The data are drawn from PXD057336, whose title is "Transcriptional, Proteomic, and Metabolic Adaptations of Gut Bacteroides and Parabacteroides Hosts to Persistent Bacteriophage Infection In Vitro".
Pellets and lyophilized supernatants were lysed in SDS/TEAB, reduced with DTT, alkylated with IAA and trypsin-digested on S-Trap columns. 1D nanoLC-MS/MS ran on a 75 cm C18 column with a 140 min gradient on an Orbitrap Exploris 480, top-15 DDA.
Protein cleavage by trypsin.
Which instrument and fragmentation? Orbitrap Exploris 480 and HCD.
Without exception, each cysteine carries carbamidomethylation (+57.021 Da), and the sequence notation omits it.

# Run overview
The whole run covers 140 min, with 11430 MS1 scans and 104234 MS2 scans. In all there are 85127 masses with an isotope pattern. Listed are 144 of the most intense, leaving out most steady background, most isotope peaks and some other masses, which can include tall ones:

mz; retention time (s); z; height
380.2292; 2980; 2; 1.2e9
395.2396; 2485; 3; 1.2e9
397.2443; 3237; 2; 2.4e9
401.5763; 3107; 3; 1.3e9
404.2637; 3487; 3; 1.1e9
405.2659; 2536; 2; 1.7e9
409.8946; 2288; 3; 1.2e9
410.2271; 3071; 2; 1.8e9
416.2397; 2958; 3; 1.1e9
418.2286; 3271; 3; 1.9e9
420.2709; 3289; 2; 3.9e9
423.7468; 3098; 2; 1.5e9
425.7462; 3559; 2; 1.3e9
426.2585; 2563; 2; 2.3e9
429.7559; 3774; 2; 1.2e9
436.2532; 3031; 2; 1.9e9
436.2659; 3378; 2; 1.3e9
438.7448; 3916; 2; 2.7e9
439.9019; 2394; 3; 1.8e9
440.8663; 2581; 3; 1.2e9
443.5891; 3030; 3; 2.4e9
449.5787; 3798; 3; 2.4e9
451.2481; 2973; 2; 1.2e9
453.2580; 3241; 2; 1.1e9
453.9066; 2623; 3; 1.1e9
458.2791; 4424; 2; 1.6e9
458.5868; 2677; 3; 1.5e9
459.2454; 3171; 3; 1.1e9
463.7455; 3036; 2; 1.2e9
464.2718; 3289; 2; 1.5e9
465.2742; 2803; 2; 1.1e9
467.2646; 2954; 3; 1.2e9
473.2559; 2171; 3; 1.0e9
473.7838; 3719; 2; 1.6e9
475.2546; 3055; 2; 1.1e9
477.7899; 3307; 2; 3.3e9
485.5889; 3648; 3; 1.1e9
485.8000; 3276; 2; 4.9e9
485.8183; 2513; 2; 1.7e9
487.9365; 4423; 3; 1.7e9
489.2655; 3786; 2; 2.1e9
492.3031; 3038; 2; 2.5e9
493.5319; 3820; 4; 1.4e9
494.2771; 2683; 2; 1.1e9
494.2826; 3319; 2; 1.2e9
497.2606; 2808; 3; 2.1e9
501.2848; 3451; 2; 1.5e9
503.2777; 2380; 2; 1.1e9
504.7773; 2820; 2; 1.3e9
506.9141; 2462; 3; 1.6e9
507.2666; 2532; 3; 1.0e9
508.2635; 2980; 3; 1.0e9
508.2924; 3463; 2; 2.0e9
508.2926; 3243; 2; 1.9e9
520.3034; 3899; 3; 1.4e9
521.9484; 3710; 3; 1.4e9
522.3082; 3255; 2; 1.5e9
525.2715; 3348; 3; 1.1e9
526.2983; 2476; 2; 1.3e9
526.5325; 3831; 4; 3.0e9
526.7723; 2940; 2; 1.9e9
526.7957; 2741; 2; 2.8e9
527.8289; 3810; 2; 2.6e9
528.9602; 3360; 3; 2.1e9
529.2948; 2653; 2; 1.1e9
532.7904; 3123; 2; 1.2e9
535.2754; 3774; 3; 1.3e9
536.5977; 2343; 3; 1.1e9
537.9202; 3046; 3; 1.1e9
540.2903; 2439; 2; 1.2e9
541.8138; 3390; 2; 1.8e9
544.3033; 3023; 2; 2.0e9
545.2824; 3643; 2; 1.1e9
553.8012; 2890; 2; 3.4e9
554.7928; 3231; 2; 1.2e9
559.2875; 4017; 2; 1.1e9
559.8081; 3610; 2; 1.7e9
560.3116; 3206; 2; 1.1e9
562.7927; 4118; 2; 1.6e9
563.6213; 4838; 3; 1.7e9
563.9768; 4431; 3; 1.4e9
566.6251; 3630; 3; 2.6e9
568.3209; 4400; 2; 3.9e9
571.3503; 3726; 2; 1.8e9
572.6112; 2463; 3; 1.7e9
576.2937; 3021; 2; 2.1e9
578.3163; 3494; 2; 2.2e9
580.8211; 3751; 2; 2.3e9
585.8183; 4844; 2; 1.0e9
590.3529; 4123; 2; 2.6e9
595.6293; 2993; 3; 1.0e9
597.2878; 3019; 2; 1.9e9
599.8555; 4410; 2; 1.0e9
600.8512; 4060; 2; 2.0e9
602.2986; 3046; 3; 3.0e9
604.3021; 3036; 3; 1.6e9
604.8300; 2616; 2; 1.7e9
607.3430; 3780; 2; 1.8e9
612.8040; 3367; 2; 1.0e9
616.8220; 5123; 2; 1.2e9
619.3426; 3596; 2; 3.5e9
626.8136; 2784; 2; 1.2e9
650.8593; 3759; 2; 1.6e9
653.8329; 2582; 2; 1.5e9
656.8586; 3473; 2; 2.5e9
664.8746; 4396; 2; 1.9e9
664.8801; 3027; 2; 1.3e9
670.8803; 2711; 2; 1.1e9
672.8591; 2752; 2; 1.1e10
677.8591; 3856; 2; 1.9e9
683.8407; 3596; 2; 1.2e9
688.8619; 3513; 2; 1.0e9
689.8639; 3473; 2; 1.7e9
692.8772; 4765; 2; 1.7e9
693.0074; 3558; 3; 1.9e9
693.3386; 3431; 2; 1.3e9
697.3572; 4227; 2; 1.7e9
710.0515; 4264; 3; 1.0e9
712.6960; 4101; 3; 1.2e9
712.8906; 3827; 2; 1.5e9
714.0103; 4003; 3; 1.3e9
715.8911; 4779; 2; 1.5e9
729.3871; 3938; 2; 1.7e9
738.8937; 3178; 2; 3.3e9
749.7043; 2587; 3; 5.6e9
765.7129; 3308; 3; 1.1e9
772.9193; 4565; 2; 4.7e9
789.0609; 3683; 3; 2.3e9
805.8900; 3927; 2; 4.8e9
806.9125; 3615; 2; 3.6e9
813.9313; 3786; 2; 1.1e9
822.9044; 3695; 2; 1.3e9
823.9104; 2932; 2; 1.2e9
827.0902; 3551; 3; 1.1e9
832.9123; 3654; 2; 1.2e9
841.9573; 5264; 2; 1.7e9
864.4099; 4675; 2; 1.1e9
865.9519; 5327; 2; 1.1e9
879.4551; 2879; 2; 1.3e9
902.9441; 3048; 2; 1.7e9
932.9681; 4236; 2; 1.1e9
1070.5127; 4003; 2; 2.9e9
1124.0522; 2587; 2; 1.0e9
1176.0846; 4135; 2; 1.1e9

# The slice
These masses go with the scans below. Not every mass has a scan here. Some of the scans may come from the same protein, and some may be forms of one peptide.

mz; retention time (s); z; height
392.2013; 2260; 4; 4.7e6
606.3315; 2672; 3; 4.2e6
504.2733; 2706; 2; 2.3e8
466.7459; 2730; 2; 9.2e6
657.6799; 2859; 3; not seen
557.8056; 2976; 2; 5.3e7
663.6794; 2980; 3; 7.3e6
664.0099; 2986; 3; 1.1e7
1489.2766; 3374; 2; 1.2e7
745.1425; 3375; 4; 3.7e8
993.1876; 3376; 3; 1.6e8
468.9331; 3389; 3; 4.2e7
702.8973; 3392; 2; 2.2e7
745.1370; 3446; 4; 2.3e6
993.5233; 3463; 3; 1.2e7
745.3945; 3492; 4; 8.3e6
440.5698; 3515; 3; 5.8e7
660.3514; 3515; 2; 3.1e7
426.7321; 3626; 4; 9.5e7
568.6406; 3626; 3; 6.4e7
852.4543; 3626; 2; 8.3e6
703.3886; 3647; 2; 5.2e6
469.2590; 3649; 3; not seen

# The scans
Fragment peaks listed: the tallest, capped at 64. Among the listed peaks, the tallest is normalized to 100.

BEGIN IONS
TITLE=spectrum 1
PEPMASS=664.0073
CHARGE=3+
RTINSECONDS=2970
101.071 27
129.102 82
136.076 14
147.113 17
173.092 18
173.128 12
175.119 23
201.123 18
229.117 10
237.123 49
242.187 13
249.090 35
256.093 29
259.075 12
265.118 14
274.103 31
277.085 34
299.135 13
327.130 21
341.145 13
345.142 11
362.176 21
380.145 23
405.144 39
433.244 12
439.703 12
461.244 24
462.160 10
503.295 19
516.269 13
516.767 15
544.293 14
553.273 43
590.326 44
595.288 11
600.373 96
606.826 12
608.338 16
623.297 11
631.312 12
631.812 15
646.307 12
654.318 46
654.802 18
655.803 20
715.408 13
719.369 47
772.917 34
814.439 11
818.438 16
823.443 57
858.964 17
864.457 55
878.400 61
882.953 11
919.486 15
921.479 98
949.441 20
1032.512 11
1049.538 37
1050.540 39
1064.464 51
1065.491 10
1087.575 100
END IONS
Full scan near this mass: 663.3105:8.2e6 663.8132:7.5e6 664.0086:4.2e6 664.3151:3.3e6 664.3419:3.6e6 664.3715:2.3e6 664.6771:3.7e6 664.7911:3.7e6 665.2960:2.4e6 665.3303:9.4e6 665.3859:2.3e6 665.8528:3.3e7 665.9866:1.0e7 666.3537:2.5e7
Candidate: GDTATN(deam)TLKPATVESGATVR - 0.98
Protein: Elongation factor P (efp, A0A139KUF7, Bacteroides intestinalis)
Labelled peaks:
  175.119 y1
  256.093 b3-H2O
  274.103 b3
  327.130 b4-H2O
  345.142 b4
  503.295 y5
  544.293 y11²⁺
  590.326 y6
  608.338 y12²⁺
  715.408 y14²⁺
  719.369 y7
  772.917 y15²⁺
  814.439 y16-H2O²⁺
  818.438 y8
  823.443 y16²⁺
  858.964 y17²⁺
  919.486 y9
  1087.575 y11

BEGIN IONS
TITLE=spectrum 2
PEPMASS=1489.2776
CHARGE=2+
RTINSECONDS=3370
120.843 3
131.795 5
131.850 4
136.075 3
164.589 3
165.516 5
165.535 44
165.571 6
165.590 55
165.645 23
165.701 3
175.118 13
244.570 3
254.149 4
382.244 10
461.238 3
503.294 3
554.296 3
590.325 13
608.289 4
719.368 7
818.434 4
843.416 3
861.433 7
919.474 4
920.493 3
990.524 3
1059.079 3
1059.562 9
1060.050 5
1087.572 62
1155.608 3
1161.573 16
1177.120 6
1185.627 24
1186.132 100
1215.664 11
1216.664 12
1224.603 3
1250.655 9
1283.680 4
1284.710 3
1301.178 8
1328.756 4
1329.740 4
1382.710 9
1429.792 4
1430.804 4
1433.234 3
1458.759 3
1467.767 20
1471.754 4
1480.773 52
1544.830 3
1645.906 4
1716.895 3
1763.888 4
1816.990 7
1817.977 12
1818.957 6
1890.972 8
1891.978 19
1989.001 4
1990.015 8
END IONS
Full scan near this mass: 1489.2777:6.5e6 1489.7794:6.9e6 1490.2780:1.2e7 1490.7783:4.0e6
Compared with scan 1, this peptide measures about 987.54 Da heavier. The peaks in common include that scan's y1, y5, y6, y7, y8, y9 and y11.
Candidate: ITYTEPGVKGDTATNTLKPATVESGATVR - 0.99
Protein: Elongation factor P (efp, A0A139KUF7, Bacteroides intestinalis)
Labelled peaks:
  136.075 imm Y
  175.118 y1
  254.149 internal PGV
  382.244 internal PGVK
  461.238 b4-H2O
  503.294 y5
  554.296 internal PGVKGD
  590.325 y6
  608.289 b5
  719.368 y7
  818.434 y8
  843.416 b8-H2O
  861.433 b8
  919.474 y9
  990.524 y10
  1087.572 y11
  1161.573 b11
  1177.120 y24-NH3²⁺
  1185.627 y24²⁺
  1215.664 y12
  1216.664 y12 iso1
  1328.756 y13
  1429.792 y14
  1430.804 y14 iso1
  1480.773 precursor-NH3²⁺
  1816.990 y18
  1890.972 b18
  1989.001 y20
  1990.015 y20 iso1

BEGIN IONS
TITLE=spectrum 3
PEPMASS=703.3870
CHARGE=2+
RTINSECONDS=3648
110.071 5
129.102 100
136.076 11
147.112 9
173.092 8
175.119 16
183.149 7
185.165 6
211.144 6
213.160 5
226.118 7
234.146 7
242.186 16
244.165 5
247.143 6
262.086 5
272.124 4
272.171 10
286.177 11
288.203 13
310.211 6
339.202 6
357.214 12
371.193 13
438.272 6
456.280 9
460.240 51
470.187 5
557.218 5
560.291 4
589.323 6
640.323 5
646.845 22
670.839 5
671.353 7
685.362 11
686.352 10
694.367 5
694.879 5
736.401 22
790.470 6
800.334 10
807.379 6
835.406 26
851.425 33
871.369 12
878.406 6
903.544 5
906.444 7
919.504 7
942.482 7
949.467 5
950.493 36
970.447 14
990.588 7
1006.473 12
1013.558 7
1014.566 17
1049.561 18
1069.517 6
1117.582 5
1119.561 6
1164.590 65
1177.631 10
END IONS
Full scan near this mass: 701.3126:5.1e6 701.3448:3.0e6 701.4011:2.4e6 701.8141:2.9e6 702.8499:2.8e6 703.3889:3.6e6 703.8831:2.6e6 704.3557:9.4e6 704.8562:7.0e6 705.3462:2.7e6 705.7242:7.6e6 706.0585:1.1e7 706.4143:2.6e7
Candidate: LKDVVN(deam)GYVLER - 0.98
Protein: Elongation factor P (efp, A0A139KUF7, Bacteroides intestinalis)
Labelled peaks:
  136.076 imm Y
  175.119 y1
  242.186 b2
  272.124 internal VN(deam)G
  339.202 b3-H2O
  357.214 b3
  371.193 internal VVN(deam)G
  438.272 b4-H2O
  456.280 b4
  646.845 y11²⁺
  694.879 precursor-NH3²⁺
  736.401 y6
  851.425 y7
  950.493 y8
  1049.561 y9
  1164.590 y10

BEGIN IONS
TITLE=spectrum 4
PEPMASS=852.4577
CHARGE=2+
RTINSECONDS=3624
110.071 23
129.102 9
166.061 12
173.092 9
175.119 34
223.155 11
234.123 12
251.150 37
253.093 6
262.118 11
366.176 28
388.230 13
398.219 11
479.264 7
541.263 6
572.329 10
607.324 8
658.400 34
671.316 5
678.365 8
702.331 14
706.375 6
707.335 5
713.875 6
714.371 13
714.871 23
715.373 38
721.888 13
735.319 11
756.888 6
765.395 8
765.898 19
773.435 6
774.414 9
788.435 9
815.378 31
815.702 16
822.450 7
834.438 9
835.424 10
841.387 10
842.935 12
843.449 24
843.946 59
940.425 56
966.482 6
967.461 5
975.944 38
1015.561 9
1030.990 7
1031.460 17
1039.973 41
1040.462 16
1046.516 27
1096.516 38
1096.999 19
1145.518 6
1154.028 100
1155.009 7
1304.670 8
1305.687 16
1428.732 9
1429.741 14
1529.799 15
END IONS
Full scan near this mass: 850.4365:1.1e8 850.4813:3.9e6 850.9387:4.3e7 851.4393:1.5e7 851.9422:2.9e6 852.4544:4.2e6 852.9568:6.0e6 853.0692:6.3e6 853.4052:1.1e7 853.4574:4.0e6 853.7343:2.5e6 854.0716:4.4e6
Candidate: FNIGEKLEDVRVER - 0.90
Protein: Elongation factor P (efp, A0A139KUF7, Bacteroides intestinalis)
Labelled peaks:
  175.119 y1
  234.123 a2
  262.118 b2
  572.329 y9²⁺
  658.400 y5
  756.888 b13-NH3²⁺
  765.395 b13²⁺
  773.435 y6
  843.449 precursor-H2O²⁺
  843.946 precursor-NH3²⁺
  1015.561 y8
  1046.516 b9
  1529.799 b13
Looks chimeric with: LHDIQAPTYDCNREPIMDVNR [z=3] - b2 251.150, b3 366.176, y3 388.230, b4 479.264, b5 607.324

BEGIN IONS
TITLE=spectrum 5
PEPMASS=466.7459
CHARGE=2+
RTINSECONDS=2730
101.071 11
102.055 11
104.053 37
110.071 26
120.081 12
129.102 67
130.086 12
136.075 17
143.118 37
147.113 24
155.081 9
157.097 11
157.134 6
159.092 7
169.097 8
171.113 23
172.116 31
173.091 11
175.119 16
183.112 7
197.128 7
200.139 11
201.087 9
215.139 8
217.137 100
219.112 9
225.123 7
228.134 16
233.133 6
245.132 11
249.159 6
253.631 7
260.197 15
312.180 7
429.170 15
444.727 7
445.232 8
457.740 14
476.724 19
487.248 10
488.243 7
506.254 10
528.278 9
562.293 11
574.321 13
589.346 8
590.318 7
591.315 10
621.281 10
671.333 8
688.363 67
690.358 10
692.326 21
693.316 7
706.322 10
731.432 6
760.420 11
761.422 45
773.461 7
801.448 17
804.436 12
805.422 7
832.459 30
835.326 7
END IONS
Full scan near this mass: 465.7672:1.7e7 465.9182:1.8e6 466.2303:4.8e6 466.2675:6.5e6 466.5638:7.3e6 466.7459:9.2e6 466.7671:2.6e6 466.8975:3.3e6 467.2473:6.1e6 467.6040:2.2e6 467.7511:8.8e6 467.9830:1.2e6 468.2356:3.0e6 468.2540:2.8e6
Candidate: MINAQDIK - 0.99
Protein: Elongation factor P (efp, A0A139KUF7, Bacteroides intestinalis)
Labelled peaks:
  101.071 imm Q
  104.053 imm M
  129.102 y1-H2O
  130.086 y1-NH3
  147.113 y1
  217.137 a2
  245.132 b2
  260.197 y2
  429.170 internal NAQD
  457.740 precursor-H2O²⁺
  574.321 y5
  671.333 y6-NH3
  688.363 y6
  801.448 y7

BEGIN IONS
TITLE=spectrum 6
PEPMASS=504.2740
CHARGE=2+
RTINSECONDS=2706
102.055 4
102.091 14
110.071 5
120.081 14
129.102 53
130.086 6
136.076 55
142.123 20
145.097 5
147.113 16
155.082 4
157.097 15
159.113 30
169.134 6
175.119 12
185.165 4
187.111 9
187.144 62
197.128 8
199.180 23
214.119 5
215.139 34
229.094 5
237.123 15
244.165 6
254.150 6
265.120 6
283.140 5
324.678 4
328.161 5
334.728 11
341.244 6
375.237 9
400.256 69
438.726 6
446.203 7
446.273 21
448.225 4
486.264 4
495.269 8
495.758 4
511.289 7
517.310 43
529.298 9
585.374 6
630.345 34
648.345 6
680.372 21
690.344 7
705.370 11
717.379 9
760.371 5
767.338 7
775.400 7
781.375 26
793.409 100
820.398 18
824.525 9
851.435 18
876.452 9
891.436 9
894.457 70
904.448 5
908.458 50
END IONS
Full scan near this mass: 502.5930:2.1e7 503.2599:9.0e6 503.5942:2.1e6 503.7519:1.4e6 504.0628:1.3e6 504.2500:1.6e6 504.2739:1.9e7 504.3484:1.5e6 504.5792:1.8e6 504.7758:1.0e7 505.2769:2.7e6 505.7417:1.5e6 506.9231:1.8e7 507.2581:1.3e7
Candidate: ITYTEPGVK - 0.99
Protein: Elongation factor P (efp, A0A139KUF7, Bacteroides intestinalis)
Labelled peaks:
  102.055 imm E
  129.102 y1-H2O
  130.086 y1-NH3
  136.076 imm Y
  147.113 y1
  155.082 internal PG
  187.144 a2
  197.128 b2-H2O
  215.139 b2
  237.123 internal TY-CO
  254.150 internal PGV
  265.120 internal TY
  400.256 y4
  438.726 y8-H2O²⁺
  495.269 precursor-H2O²⁺
  495.758 precursor-NH3²⁺
  511.289 y5-H2O
  529.298 y5
  630.345 y6
  775.400 y7-H2O
  793.409 y7
  876.452 y8-H2O
  894.457 y8
Looks chimeric with: VGGNYAASLR [z=2] - b2 157.097, y1 175.119, b3 214.119, b4 328.161, y3 375.237, y4 446.273, y5 517.310, y6 680.372, y8 851.435, y9 908.458

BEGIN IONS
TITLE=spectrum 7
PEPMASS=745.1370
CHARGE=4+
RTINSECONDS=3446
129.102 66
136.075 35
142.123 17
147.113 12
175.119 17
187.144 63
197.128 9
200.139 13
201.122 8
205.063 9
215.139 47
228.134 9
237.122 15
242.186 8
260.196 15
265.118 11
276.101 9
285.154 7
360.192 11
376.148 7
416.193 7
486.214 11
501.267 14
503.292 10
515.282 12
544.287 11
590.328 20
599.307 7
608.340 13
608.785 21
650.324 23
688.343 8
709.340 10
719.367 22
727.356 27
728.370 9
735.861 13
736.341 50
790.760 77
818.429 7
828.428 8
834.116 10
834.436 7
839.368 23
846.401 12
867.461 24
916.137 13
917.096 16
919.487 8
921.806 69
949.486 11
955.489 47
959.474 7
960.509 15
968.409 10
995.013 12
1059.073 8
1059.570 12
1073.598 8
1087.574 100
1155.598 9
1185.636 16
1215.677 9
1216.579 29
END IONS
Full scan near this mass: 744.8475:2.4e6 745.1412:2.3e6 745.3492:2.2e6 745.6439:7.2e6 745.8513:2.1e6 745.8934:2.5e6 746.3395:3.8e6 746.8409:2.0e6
The same neutral mass as scan 2, at another charge. Recurring here: that scan's y5, y6, y7, y8, y9, y11, y12 and y24²⁺.
Candidate: ITYTEPGVKGDTATNTLKPATVESGATVR - 0.90
Protein: Elongation factor P (efp, A0A139KUF7, Bacteroides intestinalis)
Labelled peaks:
  136.075 imm Y
  175.119 y1
  187.144 a2
  197.128 b2-H2O
  201.122 internal TV
  215.139 b2
  237.122 internal TY-CO
  242.186 internal LK
  265.118 internal TY
  360.192 y7²⁺
  503.292 y5
  515.282 y15³⁺
  544.287 y11²⁺
  590.328 y6
  608.340 y12²⁺
  709.340 b14-NH3²⁺
  719.367 y7
  790.760 y24³⁺
  818.429 y8
  867.461 y26³⁺
  919.487 y9
  921.806 y27³⁺
  955.489 y28³⁺
  995.013 y20²⁺
  1059.073 y21²⁺
  1059.570 y21²⁺ iso1
  1087.574 y11
  1185.636 y24²⁺
  1215.677 y12

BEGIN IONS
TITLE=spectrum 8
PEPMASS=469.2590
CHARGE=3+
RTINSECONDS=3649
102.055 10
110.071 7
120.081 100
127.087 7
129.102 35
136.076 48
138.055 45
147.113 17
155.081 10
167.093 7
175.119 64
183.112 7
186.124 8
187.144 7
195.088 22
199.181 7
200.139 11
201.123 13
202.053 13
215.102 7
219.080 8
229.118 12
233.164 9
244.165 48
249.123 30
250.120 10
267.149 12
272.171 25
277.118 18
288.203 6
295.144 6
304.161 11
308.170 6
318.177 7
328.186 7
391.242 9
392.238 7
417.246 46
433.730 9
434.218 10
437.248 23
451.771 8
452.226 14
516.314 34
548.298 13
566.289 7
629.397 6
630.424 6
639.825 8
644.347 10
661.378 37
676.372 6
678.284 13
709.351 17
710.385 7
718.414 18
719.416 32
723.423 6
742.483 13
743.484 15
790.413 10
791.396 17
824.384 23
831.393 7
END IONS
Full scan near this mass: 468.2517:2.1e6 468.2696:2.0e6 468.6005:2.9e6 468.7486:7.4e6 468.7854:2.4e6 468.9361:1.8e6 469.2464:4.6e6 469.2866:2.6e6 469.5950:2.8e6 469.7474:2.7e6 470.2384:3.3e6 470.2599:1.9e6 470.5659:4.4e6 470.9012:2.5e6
Candidate: LKDVVN(deam)GYVLER - 0.40
Protein: Elongation factor P (efp, A0A139KUF7, Bacteroides intestinalis), if the peptide is right
Labelled peaks:
  102.055 imm E
  136.076 imm Y
  175.119 y1
  304.161 y2
  417.246 y3
  516.314 y4
  661.378 y5-H2O
  710.385 b7-NH3

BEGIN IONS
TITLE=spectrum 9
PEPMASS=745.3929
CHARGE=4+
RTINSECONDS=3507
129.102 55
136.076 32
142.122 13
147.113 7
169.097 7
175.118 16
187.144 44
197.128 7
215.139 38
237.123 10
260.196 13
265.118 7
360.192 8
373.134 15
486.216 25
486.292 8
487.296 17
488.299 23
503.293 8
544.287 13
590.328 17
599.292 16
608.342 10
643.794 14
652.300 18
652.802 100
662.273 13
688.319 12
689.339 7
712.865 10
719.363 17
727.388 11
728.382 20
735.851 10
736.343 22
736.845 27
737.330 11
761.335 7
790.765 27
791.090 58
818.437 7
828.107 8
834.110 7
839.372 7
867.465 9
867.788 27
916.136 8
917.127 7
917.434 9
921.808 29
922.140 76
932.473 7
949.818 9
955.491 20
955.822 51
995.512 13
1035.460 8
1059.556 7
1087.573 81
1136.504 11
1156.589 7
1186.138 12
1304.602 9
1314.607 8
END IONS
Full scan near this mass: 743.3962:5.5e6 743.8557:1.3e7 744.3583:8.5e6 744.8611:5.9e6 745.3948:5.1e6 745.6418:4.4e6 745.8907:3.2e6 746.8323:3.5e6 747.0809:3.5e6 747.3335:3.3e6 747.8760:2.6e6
Against scan 2, the neutral mass is about 1.00 Da heavier. The peaks in common include scan 2's y1, y5, y6, y7, y8 and y11. Moved by the same mass, divided by the ion's charge: scan 2's y24²⁺ to 1186.138.
Candidate: ITYTEPGVKGDTATN(deam)TLKPATVESGATVR - 0.80; else ITYTEPGVKGDTATNTLKPATVESGATVR picked at isotope +1 - 0.05
A deamidated peptide is hard to tell from a heavier isotope of the unmodified one.
Protein: Elongation factor P (efp, A0A139KUF7, Bacteroides intestinalis)
Labelled peaks, assuming the first:
  136.076 imm Y
  169.097 internal PA
  175.118 y1
  187.144 a2
  197.128 b2-H2O
  215.139 b2
  237.123 internal TY-CO
  265.118 internal TY
  360.192 y7²⁺
  503.293 y5
  544.287 y11²⁺
  590.328 y6
  608.342 y12²⁺
  719.363 y7
  791.090 y24³⁺
  818.437 y8
  834.110 y25³⁺
  867.788 y26³⁺
  922.140 y27³⁺
  955.822 y28³⁺
  995.512 y20²⁺
  1059.556 y21²⁺
  1087.573 y11
  1186.138 y24²⁺

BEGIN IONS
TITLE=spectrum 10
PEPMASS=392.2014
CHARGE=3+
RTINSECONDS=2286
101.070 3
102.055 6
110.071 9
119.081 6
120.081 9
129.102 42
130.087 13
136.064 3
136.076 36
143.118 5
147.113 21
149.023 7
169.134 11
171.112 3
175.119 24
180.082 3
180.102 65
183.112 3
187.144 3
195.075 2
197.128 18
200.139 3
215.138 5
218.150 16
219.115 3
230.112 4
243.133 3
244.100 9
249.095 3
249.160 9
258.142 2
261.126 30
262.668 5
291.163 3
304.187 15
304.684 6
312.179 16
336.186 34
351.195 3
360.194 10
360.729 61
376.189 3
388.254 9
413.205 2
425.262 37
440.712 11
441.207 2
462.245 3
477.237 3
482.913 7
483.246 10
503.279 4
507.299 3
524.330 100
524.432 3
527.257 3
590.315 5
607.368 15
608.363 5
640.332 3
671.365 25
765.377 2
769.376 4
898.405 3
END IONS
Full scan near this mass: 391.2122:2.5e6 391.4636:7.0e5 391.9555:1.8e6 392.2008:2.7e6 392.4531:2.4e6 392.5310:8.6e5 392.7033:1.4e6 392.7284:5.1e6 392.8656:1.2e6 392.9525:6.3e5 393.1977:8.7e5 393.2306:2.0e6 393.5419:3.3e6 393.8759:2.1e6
Candidate: no peptide assigned

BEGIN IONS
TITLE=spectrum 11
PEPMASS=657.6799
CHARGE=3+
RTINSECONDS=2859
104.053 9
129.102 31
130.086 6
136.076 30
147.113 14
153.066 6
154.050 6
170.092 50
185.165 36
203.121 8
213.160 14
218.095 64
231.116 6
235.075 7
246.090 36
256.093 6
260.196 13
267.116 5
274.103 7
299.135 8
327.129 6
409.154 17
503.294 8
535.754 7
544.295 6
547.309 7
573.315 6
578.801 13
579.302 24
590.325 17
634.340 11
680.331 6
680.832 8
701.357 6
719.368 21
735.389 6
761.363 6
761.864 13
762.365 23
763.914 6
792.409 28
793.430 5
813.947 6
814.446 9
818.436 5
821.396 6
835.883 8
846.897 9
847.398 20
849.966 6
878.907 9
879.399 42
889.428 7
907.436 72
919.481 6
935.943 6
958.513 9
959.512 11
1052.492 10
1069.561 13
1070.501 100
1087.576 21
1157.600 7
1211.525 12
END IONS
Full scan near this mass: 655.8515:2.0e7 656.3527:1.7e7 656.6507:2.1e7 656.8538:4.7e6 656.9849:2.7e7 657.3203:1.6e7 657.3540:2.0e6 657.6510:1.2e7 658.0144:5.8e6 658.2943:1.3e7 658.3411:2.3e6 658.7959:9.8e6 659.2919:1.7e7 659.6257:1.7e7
Candidate: GDTAT(-h2o)NTLKPATVESGATVR - 0.20; else GDTATNT(-h2o)LKPATVESGATVR - 0.20
The site of the modification is ambiguous.
Protein: Elongation factor P (efp, A0A139KUF7, Bacteroides intestinalis), if the peptide is right
Labelled peaks, assuming the first:
  256.093 b3-H2O
  274.103 b3
  327.129 b4-H2O
  503.294 y5
  544.295 y11²⁺
  590.325 y6
  701.357 y7-H2O
  719.368 y7
  763.914 y15-NH3²⁺
  813.947 y16²⁺
  814.446 y16²⁺ iso1
  818.436 y8
  919.481 y9
  1069.561 y11-H2O
  1087.576 y11

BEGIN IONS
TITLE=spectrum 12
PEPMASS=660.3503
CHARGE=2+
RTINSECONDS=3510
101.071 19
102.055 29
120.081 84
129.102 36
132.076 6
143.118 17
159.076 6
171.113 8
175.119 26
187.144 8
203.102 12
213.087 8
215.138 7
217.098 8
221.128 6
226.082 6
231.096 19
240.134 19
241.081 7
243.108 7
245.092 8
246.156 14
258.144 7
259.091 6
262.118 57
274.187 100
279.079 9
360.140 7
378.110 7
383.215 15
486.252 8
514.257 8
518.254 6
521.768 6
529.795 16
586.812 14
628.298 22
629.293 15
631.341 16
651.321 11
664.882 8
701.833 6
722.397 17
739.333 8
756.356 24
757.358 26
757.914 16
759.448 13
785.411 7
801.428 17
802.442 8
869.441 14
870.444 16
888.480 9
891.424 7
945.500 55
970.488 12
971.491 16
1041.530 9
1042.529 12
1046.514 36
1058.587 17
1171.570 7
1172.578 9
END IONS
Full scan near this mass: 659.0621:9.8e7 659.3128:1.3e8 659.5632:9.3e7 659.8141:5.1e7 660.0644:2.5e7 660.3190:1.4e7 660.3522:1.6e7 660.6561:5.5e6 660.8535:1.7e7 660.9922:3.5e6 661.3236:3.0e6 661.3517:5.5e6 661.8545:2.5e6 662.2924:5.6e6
Against scan 4, the neutral mass is about 384.21 Da lighter. The peaks in common include that scan's b2, b9 and y1. Shifted by that mass: scan 4's y5 to 274.187 (y2 here), y8 to 631.341 (y5 here).
Candidate: FNIGEKLEDVR - 0.99
Protein: Elongation factor P (efp, A0A139KUF7, Bacteroides intestinalis)
Labelled peaks:
  102.055 imm E
  120.081 imm F
  143.118 internal IG-CO
  171.113 internal IG
  175.119 y1
  245.092 b2-NH3
  262.118 b2
  274.187 y2
  486.252 internal KLED
  518.254 y4
  529.795 y9²⁺
  586.812 y10²⁺
  631.341 y5
  785.411 b7-NH3
  802.442 b7
  888.480 y7
  945.500 y8
  1046.514 b9
  1058.587 y9
Looks chimeric with: EKLNETFNQETEEATLQNMHAR [z=4] - y2 246.156, b2 258.144, y3 383.215, y4 514.257, y5 628.298, y6 756.356, y7 869.441, y8 970.488, y9 1041.530

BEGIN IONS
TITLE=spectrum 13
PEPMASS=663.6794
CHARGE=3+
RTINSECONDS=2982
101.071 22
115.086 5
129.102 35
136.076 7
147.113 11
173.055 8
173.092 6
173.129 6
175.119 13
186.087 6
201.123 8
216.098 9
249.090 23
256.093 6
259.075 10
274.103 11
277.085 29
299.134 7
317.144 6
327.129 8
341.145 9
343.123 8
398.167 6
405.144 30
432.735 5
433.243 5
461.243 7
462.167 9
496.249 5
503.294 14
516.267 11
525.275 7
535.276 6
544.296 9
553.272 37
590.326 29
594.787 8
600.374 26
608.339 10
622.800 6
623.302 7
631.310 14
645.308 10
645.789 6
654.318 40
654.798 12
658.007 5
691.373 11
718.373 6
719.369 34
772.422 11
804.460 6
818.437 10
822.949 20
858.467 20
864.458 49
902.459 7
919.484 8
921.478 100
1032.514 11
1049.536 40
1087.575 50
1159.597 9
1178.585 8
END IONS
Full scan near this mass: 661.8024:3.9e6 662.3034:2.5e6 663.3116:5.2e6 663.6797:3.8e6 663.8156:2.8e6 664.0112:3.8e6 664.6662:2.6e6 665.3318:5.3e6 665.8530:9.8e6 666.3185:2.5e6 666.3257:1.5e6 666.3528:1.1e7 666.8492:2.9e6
Relative to scan 1, the neutral mass is about 0.98 Da lighter. Recurring here: that scan's y5, y6, y7, y8, y9, y11, y11²⁺ and y12²⁺. Moved by the same mass, divided by the ion's charge: scan 1's y15²⁺ to 772.422, y16²⁺ to 822.949, y17²⁺ to 858.467.
Candidate: GDTATNTLKPATVESGATVR - 0.99
Protein: Elongation factor P (efp, A0A139KUF7, Bacteroides intestinalis)
Labelled peaks:
  173.055 b2
  175.119 y1
  216.098 internal SGA
  256.093 b3-H2O
  274.103 b3
  299.134 internal TNT-H2O
  317.144 internal TNT
  327.129 b4-H2O
  503.294 y5
  544.296 y11²⁺
  590.326 y6
  608.339 y12²⁺
  658.007 precursor-NH3³⁺
  719.369 y7
  772.422 y15²⁺
  818.437 y8
  822.949 y16²⁺
  858.467 y17²⁺
  902.459 b9
  919.484 y9
  1087.575 y11
Looks chimeric with: M(ox)EQGPLTGSYAR [z=2] - b2 277.085, b3 405.144, b4 462.167, y4 496.249, y5 553.272, y6 654.318, y8 864.458, y9 921.478, y10 1049.536, y11 1178.585

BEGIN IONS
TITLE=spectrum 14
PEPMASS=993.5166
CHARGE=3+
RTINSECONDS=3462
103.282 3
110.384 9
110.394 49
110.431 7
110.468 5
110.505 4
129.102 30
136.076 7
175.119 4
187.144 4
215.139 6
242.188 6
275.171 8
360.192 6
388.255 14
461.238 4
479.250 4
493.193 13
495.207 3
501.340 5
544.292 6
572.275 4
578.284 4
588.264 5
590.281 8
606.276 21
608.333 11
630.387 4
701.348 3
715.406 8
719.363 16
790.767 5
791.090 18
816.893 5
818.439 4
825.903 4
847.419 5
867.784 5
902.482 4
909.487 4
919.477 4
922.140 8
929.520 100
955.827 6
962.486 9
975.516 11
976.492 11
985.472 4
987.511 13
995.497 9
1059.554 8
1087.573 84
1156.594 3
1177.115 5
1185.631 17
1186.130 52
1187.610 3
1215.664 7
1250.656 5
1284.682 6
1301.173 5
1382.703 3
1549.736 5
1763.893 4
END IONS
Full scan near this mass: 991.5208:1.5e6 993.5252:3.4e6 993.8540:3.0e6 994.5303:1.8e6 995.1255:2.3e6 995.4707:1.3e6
Compared with scan 2, this peptide measures about 0.99 Da heavier. Recurring here: scan 2's y1, y7, y8, y9, y11 and y12. Moved by the same mass, divided by the ion's charge: that scan's y24²⁺ to 1186.130.
Candidate: ITYTEPGVKGDTATN(deam)TLKPATVESGATVR - 0.95
Protein: Elongation factor P (efp, A0A139KUF7, Bacteroides intestinalis)
Labelled peaks:
  136.076 imm Y
  175.119 y1
  187.144 a2
  215.139 b2
  242.188 internal LK
  360.192 y7²⁺
  461.238 b4-H2O
  479.250 b4
  495.207 internal TYTE
  544.292 y11²⁺
  590.281 b5-H2O
  608.333 y12²⁺
  701.348 y7-H2O
  715.406 y14²⁺
  719.363 y7
  816.893 b16-H2O²⁺
  818.439 y8
  825.903 b16²⁺
  867.784 y26³⁺
  909.487 y18²⁺
  919.477 y9
  922.140 y27³⁺
  987.511 precursor-H2O³⁺
  995.497 y20²⁺
  1059.554 y21²⁺
  1087.573 y11
  1177.115 y24-H2O²⁺
  1186.130 y24²⁺
  1215.664 y12
  1250.656 y25²⁺
  1301.173 y26²⁺
  1382.703 y27²⁺
  1549.736 b15
  1763.893 b17

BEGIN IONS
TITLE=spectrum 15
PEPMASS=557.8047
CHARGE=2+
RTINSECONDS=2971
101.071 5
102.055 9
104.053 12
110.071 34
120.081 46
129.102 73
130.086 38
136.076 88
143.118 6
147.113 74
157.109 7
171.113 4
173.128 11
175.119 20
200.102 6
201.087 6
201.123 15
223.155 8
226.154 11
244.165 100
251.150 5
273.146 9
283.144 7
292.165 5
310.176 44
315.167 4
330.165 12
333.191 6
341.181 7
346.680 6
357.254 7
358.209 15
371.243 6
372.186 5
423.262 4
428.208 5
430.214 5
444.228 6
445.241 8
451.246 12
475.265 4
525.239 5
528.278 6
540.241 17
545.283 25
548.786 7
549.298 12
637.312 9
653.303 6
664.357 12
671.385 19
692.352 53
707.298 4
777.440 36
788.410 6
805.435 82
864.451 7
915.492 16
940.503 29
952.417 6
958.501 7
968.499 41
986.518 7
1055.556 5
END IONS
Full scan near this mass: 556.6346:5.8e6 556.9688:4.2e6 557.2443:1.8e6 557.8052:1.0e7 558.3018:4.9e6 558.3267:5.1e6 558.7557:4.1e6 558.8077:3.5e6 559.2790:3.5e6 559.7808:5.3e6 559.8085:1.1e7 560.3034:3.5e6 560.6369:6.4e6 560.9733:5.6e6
Candidate: RPYQFLYK - 0.99
Protein: Elongation factor P (efp, A0A139KUF7, Bacteroides intestinalis)
Labelled peaks:
  101.071 imm Q
  120.081 imm F
  129.102 y1-H2O
  130.086 y1-NH3
  136.076 imm Y
  147.113 y1
  273.146 b4²⁺
  292.165 y2-H2O
  310.176 y2
  341.181 y5-NH3²⁺
  346.680 b5²⁺
  423.262 y3
  545.283 b4
  549.298 precursor-NH3²⁺
  664.357 a5
  692.352 b5
  777.440 a6
  788.410 b6-NH3
  805.435 b6
  940.503 a7
  958.501 y7
  968.499 b7

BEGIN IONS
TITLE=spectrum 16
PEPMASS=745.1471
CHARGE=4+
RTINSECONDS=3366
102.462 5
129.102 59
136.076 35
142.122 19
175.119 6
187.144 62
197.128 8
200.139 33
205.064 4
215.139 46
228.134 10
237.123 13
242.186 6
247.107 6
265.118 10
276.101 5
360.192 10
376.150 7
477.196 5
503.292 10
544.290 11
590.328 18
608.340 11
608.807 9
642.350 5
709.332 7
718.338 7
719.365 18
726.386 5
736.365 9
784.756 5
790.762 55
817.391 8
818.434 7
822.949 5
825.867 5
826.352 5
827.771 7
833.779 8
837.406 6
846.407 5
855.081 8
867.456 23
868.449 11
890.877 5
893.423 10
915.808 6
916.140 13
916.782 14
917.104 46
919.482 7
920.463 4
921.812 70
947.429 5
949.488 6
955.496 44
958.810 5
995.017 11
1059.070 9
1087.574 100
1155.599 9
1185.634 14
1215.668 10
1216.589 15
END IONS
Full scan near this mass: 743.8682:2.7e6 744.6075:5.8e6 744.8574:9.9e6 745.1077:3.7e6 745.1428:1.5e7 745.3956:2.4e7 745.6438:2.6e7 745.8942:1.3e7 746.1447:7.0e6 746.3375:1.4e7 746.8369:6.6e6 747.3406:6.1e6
Same neutral mass as scan 2, at another charge and at about the same time. Recurring here: that scan's y5, y6, y7, y8, y9, y11, y12 and y24²⁺.
Candidate: ITYTEPGVKGDTATNTLKPATVESGATVR - 0.90
Protein: Elongation factor P (efp, A0A139KUF7, Bacteroides intestinalis)
Labelled peaks:
  136.076 imm Y
  175.119 y1
  187.144 a2
  197.128 b2-H2O
  215.139 b2
  237.123 internal TY-CO
  242.186 internal LK
  247.107 internal TY-H2O
  265.118 internal TY
  360.192 y7²⁺
  503.292 y5
  544.290 y11²⁺
  590.328 y6
  608.340 y12²⁺
  719.365 y7
  790.762 y24³⁺
  818.434 y8
  822.949 y16²⁺
  833.779 y25³⁺
  867.456 y26³⁺
  868.449 b26³⁺
  919.482 y9
  921.812 y27³⁺
  955.496 y28³⁺
  995.017 y20²⁺
  1059.070 y21²⁺
  1087.574 y11
  1185.634 y24²⁺
  1215.668 y12

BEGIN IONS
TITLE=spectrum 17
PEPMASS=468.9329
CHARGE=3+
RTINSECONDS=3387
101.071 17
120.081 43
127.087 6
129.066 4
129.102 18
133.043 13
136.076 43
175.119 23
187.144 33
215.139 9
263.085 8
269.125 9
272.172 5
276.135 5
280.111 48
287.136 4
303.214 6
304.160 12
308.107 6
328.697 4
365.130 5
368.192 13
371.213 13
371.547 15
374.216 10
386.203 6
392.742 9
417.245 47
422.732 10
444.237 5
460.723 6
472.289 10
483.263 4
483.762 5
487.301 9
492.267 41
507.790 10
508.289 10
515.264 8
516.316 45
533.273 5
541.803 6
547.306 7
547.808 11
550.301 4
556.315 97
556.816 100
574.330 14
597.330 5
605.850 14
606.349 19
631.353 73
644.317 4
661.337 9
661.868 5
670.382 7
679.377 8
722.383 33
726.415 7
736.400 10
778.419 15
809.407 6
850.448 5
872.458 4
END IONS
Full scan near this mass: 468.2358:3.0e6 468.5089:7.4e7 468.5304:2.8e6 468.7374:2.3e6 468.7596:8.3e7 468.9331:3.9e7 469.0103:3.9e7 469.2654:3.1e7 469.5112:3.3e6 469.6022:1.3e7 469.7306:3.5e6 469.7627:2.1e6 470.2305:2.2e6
Relative to scan 3, the neutral mass is about 0.98 Da lighter. The peaks in common include scan 3's y1 and y6. Shifted by that mass: scan 3's y7 to 850.448.
Candidate: LKDVVNGYVLER - 0.99
Protein: Elongation factor P (efp, A0A139KUF7, Bacteroides intestinalis)
Labelled peaks:
  136.076 imm Y
  175.119 y1
  287.136 y2-NH3
  304.160 y2
  417.245 y3
  516.316 y4
  679.377 y5
  726.415 b7
  736.400 y6
  850.448 y7
  872.458 b8-NH3

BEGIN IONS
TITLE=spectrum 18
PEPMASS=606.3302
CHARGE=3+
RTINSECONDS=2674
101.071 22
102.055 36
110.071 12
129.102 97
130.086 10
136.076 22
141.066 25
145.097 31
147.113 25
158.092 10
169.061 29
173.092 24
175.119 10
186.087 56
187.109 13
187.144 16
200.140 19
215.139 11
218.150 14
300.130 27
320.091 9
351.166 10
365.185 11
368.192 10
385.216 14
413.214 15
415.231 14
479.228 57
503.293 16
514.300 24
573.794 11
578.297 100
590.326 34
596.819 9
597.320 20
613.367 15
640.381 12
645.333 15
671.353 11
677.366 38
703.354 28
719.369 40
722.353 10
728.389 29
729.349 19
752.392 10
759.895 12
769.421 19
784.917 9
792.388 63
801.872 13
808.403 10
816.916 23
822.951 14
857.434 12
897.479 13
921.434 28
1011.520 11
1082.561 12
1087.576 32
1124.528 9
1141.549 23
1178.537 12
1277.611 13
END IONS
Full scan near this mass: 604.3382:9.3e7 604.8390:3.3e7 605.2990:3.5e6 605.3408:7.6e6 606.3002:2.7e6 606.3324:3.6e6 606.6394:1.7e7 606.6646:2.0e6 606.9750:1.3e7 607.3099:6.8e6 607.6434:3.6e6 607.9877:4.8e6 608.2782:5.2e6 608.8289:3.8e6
Against scan 13, this peptide measures about 172.05 Da lighter. Recurring here: scan 13's y1, y5, y6, y7, y11 and y16²⁺.
Candidate: TATNTLKPATVESGATVR - 0.90
Protein: Elongation factor P (efp, A0A139KUF7, Bacteroides intestinalis)
Labelled peaks:
  102.055 imm E
  145.097 a2
  158.092 y1-NH3
  173.092 b2
  175.119 y1
  503.293 y5
  590.326 y6
  719.369 y7
  822.951 y16²⁺
  1087.576 y11

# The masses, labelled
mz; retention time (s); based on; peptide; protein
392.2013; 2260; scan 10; not assigned; -
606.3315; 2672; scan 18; TATNTLKPATVESGATVR; efp
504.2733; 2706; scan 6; ITYTEPGVK; efp
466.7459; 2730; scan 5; MINAQDIK; efp
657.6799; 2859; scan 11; GDTAT(-h2o)NTLKPATVESGATVR (only a guess); efp, if the peptide is right
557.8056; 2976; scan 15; RPYQFLYK; efp
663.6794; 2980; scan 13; GDTATNTLKPATVESGATVR; efp
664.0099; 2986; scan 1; GDTATN(deam)TLKPATVESGATVR; efp
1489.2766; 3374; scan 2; ITYTEPGVKGDTATNTLKPATVESGATVR; efp
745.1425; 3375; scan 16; ITYTEPGVKGDTATNTLKPATVESGATVR; efp
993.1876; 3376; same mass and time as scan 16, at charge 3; ITYTEPGVKGDTATNTLKPATVESGATVR; efp
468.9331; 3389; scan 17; LKDVVNGYVLER; efp
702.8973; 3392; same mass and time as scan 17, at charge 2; LKDVVNGYVLER; efp
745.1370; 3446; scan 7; ITYTEPGVKGDTATNTLKPATVESGATVR; efp
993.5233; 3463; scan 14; ITYTEPGVKGDTATN(deam)TLKPATVESGATVR; efp
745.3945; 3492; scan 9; ITYTEPGVKGDTATN(deam)TLKPATVESGATVR (uncertain); efp
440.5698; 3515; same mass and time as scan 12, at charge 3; FNIGEKLEDVR; efp
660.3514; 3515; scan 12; FNIGEKLEDVR; efp
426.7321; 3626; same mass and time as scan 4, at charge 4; FNIGEKLEDVRVER; efp
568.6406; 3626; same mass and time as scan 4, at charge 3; FNIGEKLEDVRVER; efp
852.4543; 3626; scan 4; FNIGEKLEDVRVER; efp
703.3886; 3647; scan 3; LKDVVN(deam)GYVLER; efp
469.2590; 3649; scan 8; LKDVVN(deam)GYVLER (only a guess); efp, if the peptide is right

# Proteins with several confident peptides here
- Scans 1, 2, 3, 4, 5, 6, 7, 9, 12, 13, 14, 15, 16, 17 and 18: 9 peptides of Elongation factor P (efp, A0A139KUF7, Bacteroides intestinalis). These scans cover residues 1-8, 41-52, 54-75 and 134-162 of its 188 residues. Scans 8 and 11 may belong here too.